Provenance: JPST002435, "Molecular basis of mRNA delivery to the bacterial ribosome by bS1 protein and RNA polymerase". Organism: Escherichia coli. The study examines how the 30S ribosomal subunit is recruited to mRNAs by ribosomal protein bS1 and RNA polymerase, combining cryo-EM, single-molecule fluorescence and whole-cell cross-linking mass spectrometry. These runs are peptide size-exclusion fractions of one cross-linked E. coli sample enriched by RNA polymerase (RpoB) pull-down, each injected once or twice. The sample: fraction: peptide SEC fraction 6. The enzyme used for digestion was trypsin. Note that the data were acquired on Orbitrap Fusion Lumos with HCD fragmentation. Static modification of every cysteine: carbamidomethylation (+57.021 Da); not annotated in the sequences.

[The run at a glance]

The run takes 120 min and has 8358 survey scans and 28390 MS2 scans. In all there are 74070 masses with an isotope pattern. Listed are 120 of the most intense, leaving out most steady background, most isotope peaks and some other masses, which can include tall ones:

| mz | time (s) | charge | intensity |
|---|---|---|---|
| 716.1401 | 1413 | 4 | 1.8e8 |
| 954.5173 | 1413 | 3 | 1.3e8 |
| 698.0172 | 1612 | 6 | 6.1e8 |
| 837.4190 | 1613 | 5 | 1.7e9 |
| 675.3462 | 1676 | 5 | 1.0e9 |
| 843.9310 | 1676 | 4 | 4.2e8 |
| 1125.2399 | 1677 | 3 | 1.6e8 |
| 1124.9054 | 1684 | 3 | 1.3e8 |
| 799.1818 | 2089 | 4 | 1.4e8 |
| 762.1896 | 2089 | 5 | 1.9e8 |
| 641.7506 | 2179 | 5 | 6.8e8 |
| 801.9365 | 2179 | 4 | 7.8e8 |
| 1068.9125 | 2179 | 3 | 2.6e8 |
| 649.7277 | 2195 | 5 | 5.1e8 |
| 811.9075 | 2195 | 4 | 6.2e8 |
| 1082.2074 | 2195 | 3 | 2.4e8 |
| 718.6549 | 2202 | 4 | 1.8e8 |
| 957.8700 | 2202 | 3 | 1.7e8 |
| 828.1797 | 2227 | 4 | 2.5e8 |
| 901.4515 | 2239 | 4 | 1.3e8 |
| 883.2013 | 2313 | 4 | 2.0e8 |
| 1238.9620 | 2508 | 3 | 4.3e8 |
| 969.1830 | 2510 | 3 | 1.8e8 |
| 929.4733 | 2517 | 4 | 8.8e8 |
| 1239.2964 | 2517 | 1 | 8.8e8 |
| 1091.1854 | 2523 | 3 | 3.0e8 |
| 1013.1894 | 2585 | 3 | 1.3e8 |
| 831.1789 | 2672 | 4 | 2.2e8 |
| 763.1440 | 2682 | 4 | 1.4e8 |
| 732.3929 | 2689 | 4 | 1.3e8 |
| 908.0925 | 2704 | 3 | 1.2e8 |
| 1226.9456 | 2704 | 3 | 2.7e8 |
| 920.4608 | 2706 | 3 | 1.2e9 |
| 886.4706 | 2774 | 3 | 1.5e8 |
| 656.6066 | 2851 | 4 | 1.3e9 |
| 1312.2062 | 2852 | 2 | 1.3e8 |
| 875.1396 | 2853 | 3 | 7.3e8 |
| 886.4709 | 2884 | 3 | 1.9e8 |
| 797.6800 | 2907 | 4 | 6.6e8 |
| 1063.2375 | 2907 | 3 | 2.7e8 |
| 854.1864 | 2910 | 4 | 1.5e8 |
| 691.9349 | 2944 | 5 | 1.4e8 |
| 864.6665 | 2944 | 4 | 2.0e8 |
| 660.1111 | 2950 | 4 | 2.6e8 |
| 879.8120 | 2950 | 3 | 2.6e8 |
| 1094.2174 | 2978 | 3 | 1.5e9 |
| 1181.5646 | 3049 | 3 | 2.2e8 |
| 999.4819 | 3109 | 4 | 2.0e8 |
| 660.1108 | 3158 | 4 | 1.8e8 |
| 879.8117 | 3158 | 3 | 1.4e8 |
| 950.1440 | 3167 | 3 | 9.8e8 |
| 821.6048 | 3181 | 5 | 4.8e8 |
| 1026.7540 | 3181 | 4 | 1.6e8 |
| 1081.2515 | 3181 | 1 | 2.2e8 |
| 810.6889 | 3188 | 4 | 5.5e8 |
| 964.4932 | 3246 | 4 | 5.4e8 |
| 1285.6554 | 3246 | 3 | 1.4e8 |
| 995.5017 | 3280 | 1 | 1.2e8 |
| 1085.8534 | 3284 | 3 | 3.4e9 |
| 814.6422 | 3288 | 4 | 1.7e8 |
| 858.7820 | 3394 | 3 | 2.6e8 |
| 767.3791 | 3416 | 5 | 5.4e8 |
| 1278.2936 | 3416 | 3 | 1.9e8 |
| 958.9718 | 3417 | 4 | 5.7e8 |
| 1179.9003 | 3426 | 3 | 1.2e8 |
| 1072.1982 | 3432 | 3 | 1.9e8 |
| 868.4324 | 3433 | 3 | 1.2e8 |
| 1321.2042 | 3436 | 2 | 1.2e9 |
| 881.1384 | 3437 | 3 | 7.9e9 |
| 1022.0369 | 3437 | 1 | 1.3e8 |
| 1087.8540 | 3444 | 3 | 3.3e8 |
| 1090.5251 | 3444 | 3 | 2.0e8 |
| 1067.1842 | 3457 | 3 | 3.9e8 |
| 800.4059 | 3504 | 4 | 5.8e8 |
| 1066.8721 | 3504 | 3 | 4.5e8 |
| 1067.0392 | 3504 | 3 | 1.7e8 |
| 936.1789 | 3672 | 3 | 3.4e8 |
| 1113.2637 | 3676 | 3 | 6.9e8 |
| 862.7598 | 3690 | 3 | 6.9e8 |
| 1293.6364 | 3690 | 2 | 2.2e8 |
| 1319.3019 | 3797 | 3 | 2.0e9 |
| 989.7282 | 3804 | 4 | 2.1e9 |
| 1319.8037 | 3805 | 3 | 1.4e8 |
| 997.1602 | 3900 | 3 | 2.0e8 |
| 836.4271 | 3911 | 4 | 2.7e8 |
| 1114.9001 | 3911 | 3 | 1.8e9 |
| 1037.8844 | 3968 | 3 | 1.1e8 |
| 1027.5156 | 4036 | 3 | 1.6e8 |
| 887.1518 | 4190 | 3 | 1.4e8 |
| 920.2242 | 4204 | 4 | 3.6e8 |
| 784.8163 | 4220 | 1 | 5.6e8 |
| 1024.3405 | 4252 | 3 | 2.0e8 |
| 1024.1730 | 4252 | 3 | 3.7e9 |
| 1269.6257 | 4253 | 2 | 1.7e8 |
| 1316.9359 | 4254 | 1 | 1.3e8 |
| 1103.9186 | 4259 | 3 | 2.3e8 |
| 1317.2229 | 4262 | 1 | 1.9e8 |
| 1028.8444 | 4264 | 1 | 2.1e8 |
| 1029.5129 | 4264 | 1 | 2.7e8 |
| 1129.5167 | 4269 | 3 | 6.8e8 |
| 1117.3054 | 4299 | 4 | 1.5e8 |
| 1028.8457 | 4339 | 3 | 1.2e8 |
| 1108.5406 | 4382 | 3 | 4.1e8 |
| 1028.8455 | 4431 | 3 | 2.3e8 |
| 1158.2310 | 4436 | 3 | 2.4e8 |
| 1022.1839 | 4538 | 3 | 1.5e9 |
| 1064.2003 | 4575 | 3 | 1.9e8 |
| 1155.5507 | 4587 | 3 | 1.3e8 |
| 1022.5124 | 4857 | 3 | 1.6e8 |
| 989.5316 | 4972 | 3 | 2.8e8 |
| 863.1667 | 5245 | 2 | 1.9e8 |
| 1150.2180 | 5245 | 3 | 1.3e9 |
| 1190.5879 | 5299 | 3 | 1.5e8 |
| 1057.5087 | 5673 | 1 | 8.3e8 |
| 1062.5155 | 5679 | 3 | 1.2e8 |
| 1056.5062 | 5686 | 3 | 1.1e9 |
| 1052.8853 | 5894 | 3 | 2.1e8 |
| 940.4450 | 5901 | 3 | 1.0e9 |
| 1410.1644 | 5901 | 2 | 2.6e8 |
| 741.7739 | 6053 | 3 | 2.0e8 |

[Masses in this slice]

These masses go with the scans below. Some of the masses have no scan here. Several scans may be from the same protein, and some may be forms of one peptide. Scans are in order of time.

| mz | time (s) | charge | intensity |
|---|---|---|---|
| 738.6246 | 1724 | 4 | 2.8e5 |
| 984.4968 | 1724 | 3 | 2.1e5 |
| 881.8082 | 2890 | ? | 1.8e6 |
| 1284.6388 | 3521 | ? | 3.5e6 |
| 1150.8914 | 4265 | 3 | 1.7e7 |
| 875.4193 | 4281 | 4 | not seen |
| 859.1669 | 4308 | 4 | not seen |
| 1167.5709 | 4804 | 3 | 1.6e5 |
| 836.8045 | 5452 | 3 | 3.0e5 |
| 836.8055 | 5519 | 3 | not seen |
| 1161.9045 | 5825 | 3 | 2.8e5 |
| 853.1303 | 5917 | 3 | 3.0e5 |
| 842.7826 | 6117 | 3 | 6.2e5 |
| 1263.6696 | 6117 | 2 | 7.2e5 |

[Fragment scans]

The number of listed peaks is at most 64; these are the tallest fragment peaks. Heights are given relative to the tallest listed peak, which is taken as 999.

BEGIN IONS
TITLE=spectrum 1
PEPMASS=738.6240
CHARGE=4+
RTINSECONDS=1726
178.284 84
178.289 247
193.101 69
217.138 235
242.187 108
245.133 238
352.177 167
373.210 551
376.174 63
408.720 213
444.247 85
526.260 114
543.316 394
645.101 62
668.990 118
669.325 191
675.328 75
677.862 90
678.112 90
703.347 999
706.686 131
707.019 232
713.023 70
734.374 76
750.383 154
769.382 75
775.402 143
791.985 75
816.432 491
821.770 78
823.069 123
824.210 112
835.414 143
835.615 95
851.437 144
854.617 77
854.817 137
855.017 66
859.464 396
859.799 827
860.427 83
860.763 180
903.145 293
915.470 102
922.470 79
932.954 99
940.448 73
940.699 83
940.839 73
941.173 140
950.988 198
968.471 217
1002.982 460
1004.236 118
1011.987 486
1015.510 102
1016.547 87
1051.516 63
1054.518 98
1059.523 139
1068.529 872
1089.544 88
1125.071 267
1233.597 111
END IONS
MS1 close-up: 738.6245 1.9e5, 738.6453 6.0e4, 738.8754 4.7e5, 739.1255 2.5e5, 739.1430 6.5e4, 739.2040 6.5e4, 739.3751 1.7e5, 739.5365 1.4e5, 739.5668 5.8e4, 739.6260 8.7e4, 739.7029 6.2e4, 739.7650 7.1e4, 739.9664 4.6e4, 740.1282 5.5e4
Top hit: LKSDPYAFEAQMRPETASLICGLPEK, probability 99%
Peak identities: y6 at 703.35, b19^2 at 1068.53, y3 at 373.21, y7 at 816.43, b18^2 at 1011.99, b18-H2O^2 at 1002.98, y5 at 543.32, b20^2 at 1125.07, b17^2 at 968.47, y7^2 at 408.72, y17^2 at 950.99, b23^3 13C at 860.76, y6^2 at 352.18, b20^3 at 750.38, y15^2 at 851.44, b7 at 775.40, b19-H2O^2 at 1059.52, b9^2 at 526.26, b22^2 at 1233.60, b2 at 242.19, y16^2 at 915.47, y18^2 at 1015.51, b16^2 at 932.95, y9 at 1016.55, b4 at 444.25, b23^3 at 860.43, b8 at 922.47, p-NH3^4 at 734.37, b13^2 at 769.38, b9 at 1051.52

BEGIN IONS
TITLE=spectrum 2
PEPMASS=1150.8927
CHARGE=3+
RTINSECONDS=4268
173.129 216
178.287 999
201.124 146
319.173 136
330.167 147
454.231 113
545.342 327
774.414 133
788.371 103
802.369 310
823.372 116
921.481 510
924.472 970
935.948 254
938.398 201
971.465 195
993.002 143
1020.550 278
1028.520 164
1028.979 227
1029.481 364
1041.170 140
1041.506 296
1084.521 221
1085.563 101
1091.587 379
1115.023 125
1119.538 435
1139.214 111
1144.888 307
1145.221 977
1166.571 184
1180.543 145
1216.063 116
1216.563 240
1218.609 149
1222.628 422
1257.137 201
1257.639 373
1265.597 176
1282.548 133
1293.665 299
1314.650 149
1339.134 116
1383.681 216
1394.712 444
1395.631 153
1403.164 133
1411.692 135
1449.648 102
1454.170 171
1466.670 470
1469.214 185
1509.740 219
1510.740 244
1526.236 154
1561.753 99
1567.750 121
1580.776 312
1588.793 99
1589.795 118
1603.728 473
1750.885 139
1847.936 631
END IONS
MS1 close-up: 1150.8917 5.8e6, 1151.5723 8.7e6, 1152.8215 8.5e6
Top hit: SLEANNGHDGTWIAHPGLADTAMAVFNDILGSR, probability 99%
Peak identities: p-NH3^3 at 1145.22, y18^2 at 924.47, y18 at 1847.94, y8 at 921.48, b15 at 1603.73, b14 at 1466.67, y13 at 1394.71, y11 at 1222.63, y10 at 1091.59, y24^2 13C at 1257.64, b20^2 13C at 1029.48, y5 at 545.34, y15 at 1580.78, b15^2 at 802.37, p-H2O^3 at 1144.89, y12 at 1293.67, y30^3 13C at 1041.51, y9 at 1020.55, b18^2 at 935.95, y14 13C at 1510.74, b24^2 13C at 1216.56, b20^2 at 1028.98, y14 at 1509.74, a2 at 173.13, y24^2 at 1257.14, b9 at 938.40, b19^2 at 971.47, b25^2 at 1265.60, y20^2 at 1028.52, b13 at 1395.63, y25^2 at 1314.65, b3 at 330.17, b2 at 201.12, b23^2 at 1180.54, y19^2 at 993.00, y30^3 at 1041.17, y17 at 1750.89, y3 at 319.17, y27^2 at 1411.69, y7 at 774.41, b12 at 1282.55, b22^2 at 1115.02, b24^2 at 1216.06, b8 at 823.37, b26^2 at 1339.13, internal-PGLAD at 454.23, b14-NH3 at 1449.65

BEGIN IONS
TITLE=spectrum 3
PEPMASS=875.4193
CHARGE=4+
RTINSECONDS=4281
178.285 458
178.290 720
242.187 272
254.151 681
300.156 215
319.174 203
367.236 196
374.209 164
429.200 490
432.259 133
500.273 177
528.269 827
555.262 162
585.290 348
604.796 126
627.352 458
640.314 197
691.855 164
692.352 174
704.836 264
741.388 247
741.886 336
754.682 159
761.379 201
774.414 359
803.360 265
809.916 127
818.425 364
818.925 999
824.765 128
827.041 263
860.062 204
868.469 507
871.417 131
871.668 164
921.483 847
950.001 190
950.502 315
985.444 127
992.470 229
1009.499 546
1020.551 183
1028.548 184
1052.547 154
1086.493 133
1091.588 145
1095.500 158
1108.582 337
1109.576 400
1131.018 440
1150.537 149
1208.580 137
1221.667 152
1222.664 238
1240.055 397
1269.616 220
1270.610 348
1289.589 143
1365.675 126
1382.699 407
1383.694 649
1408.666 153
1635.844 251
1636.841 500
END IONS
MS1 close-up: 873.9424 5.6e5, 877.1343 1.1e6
Top hit: SLEANNGHDGTW[Dioxidation]IAHPGLADTAM[Oxidation]AVFNDILGSR, probability 30%
Peak identities: y8 at 921.48, b22^2 at 1131.02, b24^2 at 1240.06, y7 at 774.41, b23^3 at 803.36, b24^3 at 827.04, internal-LAD at 300.16, b25^3 at 860.06, y3 at 319.17, y9 at 1020.55, b21^2 at 1095.50, y10 at 1091.59, b25^2 at 1289.59, y4 at 432.26, b21-H2O^2 at 1086.49, b28^3 at 985.44

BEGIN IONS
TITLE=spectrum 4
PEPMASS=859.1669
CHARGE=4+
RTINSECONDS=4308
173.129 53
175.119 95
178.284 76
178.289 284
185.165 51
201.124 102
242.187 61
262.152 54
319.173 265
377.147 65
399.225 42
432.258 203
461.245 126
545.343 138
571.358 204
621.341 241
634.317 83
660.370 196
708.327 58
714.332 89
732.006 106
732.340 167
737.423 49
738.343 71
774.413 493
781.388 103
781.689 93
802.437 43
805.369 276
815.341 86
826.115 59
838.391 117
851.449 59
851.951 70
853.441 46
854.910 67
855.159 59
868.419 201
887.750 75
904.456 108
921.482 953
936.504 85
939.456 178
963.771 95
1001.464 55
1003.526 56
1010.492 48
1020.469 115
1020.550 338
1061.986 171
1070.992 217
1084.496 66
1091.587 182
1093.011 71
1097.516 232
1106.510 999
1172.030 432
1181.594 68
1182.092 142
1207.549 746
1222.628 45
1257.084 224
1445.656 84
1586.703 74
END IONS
Top hit: SLEAN[Ammonia-loss]NGHDGTWIAHPGLADTAMAVFNDILGSR, probability 15%; alternatively SLEANN[Ammonia-loss]GHDGTWIAHPGLADTAMAVFNDILGSR, probability 15%
The fragments leave the site open.
Peak identities (best match): b22^2 at 1106.51, y8 at 921.48, b24^2 at 1207.55, y7 at 774.41, b23^2 at 1172.03, y9 at 1020.55, b24^3 at 805.37, y3 at 319.17, b25^2 at 1257.08, b21^2 at 1070.99, y4 at 432.26, y6 at 660.37, y10 at 1091.59, b21-H2O^2 at 1061.99, y5 at 545.34, y8^2 at 461.25, b25^3 at 838.39, b20^2 at 1020.47, y8-NH3 at 904.46, b2 at 201.12, y1 at 175.12, b28^3 at 963.77, b23^3 at 781.69, b21^3 at 714.33, b15 at 1586.70, p-NH3^4 at 854.91, internal-FND at 377.15, p-NH3^4 13C at 855.16, y9-NH3 at 1003.53, b29^3 at 1001.46, y2 at 262.15, a2 at 173.13, y11 at 1222.63, internal-DILG at 399.23

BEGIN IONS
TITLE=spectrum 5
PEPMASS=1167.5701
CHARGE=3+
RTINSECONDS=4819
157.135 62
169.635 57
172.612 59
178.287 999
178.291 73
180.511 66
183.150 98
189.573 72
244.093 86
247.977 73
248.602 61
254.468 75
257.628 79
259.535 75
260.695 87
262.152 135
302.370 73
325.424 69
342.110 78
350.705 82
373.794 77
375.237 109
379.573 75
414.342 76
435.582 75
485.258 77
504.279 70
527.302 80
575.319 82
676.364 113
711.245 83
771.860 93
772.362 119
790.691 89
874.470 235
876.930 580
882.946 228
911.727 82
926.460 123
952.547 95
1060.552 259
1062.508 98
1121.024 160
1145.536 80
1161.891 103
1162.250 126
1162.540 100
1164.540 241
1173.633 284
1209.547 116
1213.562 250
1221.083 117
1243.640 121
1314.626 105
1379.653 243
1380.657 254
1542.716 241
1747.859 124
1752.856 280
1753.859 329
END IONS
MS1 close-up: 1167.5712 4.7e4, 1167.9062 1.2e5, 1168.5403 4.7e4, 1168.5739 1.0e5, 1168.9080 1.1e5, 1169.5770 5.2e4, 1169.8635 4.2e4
Top hit: VAVQYIEAWISGN[Deamidated]GCVPIYGLM[Oxidation]EDAATAEISR, probability 60%; alternatively VAVQYIEAWISGNGCVPIYGLM[Oxidation]EDAATAEISR selected as M+1, probability 25%
A deamidated peptide is hard to tell from a heavier isotope of the unmodified one.
Peak identities (best match): y16^2 at 876.93, y16 13C at 1753.86, b10 at 1173.63, y16 at 1752.86, b9 at 1060.55, y13 13C at 1380.66, y13 at 1379.65, y14 at 1542.72, y22^2 at 1164.54, b8 at 874.47, y21^2 at 1121.02, y2 at 262.15, y17^2 at 926.46, b11-NH3 at 1243.64, y14^2 13C at 772.36, y23^2 at 1221.08, y11 at 1209.55, y6 at 676.36, y3 at 375.24, p-NH3^3 at 1161.89, y10 at 1062.51, y14^2 at 771.86, y5 at 575.32, y4 at 504.28

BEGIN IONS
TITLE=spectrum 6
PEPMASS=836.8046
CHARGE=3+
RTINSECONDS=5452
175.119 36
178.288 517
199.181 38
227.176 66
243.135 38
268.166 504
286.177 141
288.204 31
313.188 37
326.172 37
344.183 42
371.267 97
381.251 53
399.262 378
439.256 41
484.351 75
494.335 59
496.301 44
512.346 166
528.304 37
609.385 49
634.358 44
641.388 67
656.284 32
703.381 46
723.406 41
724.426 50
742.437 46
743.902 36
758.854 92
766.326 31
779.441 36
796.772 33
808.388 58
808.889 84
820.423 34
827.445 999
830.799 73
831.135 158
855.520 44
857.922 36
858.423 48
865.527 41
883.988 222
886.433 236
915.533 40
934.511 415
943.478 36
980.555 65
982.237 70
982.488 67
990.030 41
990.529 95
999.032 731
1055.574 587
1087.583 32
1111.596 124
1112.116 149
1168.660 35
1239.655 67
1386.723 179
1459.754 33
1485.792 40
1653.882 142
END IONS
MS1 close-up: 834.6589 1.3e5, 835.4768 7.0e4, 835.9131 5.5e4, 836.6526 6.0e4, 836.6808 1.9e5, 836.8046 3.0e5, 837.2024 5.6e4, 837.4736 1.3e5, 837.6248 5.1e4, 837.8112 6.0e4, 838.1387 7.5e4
Top hit: ATLLIETLPAVFQMDE[Methyl]ILHALR, probability 85%
Peak identities: y14^2 at 827.45, y17^2 at 999.03, y18^2 at 1055.57, b3-H2O at 268.17, y16^2 at 934.51, b4 at 399.26, y15^2 at 883.99, y11 at 1386.72, b5 at 512.35, p-NH3^3 at 831.14, y19^2 at 1112.12, y14 at 1653.88, b3 at 286.18, y9 at 1111.60, a4 at 371.27, y17-NH3^2 at 990.53, a5 at 484.35, p-H2O^3 at 830.80, y10 at 1239.66, b6 at 641.39, internal-LL at 227.18, y8 at 980.56, b5-H2O at 494.34, b4-H2O at 381.25, b7-H2O at 724.43, y5 at 609.39, b7 at 742.44, b8 at 855.52, y4 at 496.30, internal-IET at 344.18, y17-H2O^2 at 990.03, y7 at 865.53, y12 at 1485.79, internal-LL-CO at 199.18, internal-IE at 243.14, internal-IET-H2O at 326.17, y1 at 175.12, y20^3 at 779.44, y20^2 at 1168.66, y2 at 288.20

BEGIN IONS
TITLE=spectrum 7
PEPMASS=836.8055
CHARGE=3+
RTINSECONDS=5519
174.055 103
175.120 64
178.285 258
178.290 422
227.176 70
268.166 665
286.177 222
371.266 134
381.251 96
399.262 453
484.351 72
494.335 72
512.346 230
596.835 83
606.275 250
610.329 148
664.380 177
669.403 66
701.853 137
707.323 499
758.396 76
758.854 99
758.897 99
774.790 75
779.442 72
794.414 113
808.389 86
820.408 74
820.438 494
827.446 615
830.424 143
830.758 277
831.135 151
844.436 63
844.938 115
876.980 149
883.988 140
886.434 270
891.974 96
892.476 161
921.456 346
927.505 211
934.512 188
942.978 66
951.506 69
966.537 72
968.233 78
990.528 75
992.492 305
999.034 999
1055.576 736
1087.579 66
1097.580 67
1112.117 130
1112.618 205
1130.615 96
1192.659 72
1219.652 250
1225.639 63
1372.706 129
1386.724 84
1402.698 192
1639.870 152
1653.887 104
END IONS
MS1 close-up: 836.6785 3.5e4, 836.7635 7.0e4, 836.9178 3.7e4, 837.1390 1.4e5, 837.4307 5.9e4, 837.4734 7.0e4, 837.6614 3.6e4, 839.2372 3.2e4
Same precursor as scan 6. A modification may sit on another residue here, which would move the fragments between the two sites. Shared peaks include scan 6's b3, b4, b5, y1, y17^2, y18^2, y19^2 and y20^3.
Top hit: ATLLIE[Methyl]TLPAVFQMDEILHALR, probability 85%
Peak identities: y17^2 at 999.03, y18^2 at 1055.58, b3-H2O at 268.17, y14^2 at 820.44, b4 at 399.26, b5 at 512.35, b3 at 286.18, y16^2 at 927.51, y19^2 13C at 1112.62, y14 at 1639.87, p-NH3^3 at 831.14, y15^2 at 876.98, a4 at 371.27, y19^2 at 1112.12, y11 at 1372.71, b4-H2O at 381.25, y17-NH3^2 at 990.53, y8 at 966.54, b5-H2O at 494.34, a5 at 484.35, y20^3 at 779.44, internal-LL at 227.18, y9 at 1097.58, y1 at 175.12, y10 at 1225.64

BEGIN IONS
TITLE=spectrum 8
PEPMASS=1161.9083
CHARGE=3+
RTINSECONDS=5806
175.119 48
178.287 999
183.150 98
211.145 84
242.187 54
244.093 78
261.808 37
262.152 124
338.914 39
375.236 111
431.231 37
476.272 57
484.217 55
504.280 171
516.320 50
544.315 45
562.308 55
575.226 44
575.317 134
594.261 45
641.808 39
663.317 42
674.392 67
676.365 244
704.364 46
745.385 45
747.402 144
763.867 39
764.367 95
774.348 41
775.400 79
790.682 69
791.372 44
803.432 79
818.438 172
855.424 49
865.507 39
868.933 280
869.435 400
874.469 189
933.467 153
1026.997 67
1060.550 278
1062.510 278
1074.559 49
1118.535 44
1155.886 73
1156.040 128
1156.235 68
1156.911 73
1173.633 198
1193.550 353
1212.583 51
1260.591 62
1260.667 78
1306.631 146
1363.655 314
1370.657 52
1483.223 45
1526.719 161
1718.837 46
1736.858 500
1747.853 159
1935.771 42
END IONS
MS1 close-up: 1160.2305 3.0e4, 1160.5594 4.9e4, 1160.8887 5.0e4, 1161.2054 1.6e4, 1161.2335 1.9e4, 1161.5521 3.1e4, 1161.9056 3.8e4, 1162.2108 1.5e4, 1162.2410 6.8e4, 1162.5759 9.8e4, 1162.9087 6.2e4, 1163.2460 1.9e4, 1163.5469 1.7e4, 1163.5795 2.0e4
Top hit: VAVQYIEAWISGNGCVPIYGLMEDAATAEISR, probability 99%
Peak identities: y16 at 1736.86, y16^2 13C at 869.44, y11 at 1193.55, y13 at 1363.66, y16^2 at 868.93, y10 at 1062.51, b9 at 1060.55, y6 at 676.37, b10 at 1173.63, b8 at 874.47, y8 at 818.44, y4 at 504.28, y14 at 1526.72, b16 at 1747.85, y9 at 933.47, y12 at 1306.63, y7 at 747.40, y5 at 575.32, y22^2 at 1156.04, y2 at 262.15, y3 at 375.24, internal-PI-CO at 183.15, internal-PI at 211.15, b7 at 803.43, b11 at 1260.67, p-NH3^3 at 1156.24, y19^2 at 1027.00, b6 at 674.39, a3 at 242.19, y23^2 at 1212.58, y1 at 175.12, y16-H2O at 1718.84, internal-PIYGL at 544.32, y14^2 at 763.87, internal-PIYG at 431.23

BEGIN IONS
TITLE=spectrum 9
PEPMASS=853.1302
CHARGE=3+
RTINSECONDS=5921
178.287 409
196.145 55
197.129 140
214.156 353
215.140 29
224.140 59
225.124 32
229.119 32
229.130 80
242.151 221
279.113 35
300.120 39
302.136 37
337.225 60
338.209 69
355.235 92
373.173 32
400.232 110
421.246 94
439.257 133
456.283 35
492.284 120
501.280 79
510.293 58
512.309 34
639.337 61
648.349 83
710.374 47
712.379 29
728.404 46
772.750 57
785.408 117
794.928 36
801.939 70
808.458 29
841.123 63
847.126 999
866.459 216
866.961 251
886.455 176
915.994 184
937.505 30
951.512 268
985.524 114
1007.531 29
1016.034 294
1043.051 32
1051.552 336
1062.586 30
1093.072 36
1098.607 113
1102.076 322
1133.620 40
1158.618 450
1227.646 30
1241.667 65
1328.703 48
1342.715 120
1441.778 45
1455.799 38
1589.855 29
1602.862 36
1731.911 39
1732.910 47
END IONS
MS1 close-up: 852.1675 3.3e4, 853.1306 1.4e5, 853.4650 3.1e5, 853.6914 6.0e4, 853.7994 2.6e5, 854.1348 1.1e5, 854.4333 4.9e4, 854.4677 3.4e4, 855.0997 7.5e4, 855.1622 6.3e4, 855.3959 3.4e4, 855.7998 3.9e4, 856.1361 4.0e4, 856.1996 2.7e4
Top hit: QILTAEAVEFLTE[Methyl]LVTHFTPQR, probability 90%
Peak identities: p-H2O^3 at 847.13, y20^2 at 1158.62, a2 at 214.16, y18^2 at 1051.55, y19^2 at 1102.08, y17^2 at 1016.03, y16^2 at 951.51, y14^2 13C at 866.96, b2 at 242.15, y14^2 at 866.46, y15^2 at 915.99, y7 at 886.46, internal-LT-H2O at 197.13, b4-NH3 at 439.26, y11 at 1342.72, y6 at 785.41, y8 at 985.52, y9 at 1098.61, y3 at 400.23, b3 at 355.24, y5 at 648.35, y4 at 501.28, y13^2 at 801.94, b3-NH3 at 338.21, y10 at 1241.67, b6-NH3 at 639.34, b3-H2O at 337.23, b2-H2O at 224.14, b5-NH3 at 510.29, y20^3 at 772.75, b7-NH3 at 710.37, y14 13C at 1732.91, y12^2 at 728.40, y14 at 1731.91, y12 at 1455.80, internal-TAE at 302.14, y19-H2O^2 at 1093.07, y13 at 1602.86, b4 at 456.28, b2-NH3 at 225.12, internal-VE at 229.12, internal-TAEA at 373.17, b9-H2O at 937.51, internal-LT at 215.14, b8-H2O at 808.46

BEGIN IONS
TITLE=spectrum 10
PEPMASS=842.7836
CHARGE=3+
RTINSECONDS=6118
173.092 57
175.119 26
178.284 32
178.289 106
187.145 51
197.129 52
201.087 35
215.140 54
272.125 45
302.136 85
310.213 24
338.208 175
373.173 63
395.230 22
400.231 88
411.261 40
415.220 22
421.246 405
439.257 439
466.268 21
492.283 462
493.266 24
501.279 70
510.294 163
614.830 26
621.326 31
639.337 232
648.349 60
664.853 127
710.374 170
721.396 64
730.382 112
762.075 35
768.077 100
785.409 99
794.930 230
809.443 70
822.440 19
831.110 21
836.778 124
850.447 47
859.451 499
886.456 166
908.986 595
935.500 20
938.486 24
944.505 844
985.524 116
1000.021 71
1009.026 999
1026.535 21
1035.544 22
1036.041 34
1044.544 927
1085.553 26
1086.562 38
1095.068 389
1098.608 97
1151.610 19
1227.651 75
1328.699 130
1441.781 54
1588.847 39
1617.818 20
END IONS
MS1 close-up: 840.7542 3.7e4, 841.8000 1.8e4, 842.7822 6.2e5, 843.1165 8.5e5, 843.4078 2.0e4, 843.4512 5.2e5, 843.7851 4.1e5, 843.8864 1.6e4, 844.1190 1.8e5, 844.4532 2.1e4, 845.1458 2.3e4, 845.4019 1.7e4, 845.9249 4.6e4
Compared with scan 9, this peptide measures about 31.04 Da lighter. Recurring here: that scan's y3, y4, y5, y6, y7, y8 and y9.
Top hit: [Gln->pyro-Glu]-QILTAEAVEFLTELVTHFTPQR, probability 99%
Peak identities: y17^2 at 1009.03, y18^2 at 1044.54, y16^2 at 944.51, y15^2 at 908.99, y14^2 at 859.45, b5-H2O at 492.28, b4 at 439.26, b4-H2O at 421.25, y19^2 at 1095.07, b6 at 639.34, y13^2 at 794.93, b3 at 338.21, b7 at 710.37, y7 at 886.46, b5 at 510.29, y11 at 1328.70, y11^2 at 664.85, p-H2O^3 at 836.78, y8 at 985.52, y19^3 at 730.38, y20^3 at 768.08, y6 at 785.41, y9 at 1098.61, y3 at 400.23, internal-TAE at 302.14, y10 at 1227.65, y17-H2O^2 at 1000.02, y4 at 501.28, b8 at 809.44, y12^2 at 721.40, internal-TAEA at 373.17, y5 at 648.35, internal-TA at 173.09, internal-LT at 215.14, y12 at 1441.78, a2 at 197.13, internal-LT-CO at 187.15, y14-H2O^2 at 850.45, internal-AEA at 272.13, a4 at 411.26, y13 at 1588.85, y19-NH3^2 at 1086.56, internal-AE at 201.09, y18-NH3^2 at 1036.04, b6-H2O at 621.33, b10 at 1085.55, y1 at 175.12, b9 at 938.49, a3 at 310.21, y8^2 at 493.27, y18-H2O^2 at 1035.54, internal-LTAE at 415.22, y16-H2O^2 at 935.50, y20^2 at 1151.61

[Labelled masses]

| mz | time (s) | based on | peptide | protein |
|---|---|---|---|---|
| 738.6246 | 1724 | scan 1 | LKSDPYAFEAQMRPETASLICGLPEK | glgB |
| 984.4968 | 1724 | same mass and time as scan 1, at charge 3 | LKSDPYAFEAQMRPETASLICGLPEK | glgB |
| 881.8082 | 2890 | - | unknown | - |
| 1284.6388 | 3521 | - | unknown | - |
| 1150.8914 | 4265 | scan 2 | SLEANNGHDGTWIAHPGLADTAMAVFNDILGSR | aceB |
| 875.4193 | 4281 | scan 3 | SLEANNGHDGTW[Dioxidation]IAHPGLADTAM[Oxidation]AVFNDILGSR (only a guess) | aceB, if the peptide is right |
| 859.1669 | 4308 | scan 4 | SLEAN[Ammonia-loss]NGHDGTWIAHPGLADTAMAVFNDILGSR (only a guess) | aceB, if the peptide is right |
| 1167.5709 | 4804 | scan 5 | VAVQYIEAWISGN[Deamidated]GCVPIYGLM[Oxidation]EDAATAEISR (uncertain) | aceB |
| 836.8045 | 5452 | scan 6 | ATLLIETLPAVFQMDE[Methyl]ILHALR | aceB |
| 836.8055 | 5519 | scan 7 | ATLLIE[Methyl]TLPAVFQMDEILHALR | aceB |
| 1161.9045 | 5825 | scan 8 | VAVQYIEAWISGNGCVPIYGLMEDAATAEISR | aceB |
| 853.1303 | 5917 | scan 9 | QILTAEAVEFLTE[Methyl]LVTHFTPQR | aceB |
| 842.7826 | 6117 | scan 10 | [Gln->pyro-Glu]-QILTAEAVEFLTELVTHFTPQR | aceB |
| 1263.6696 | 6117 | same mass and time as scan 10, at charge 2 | [Gln->pyro-Glu]-QILTAEAVEFLTELVTHFTPQR | aceB |

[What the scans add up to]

- Scans 2, 5, 6, 7, 8, 9 and 10: 4 peptides of Malate synthase A (aceB, P08997). These scans cover residues 23-44, 245-266, 354-386 and 424-455 of its 533 residues. Scans 3 and 4 may belong here too.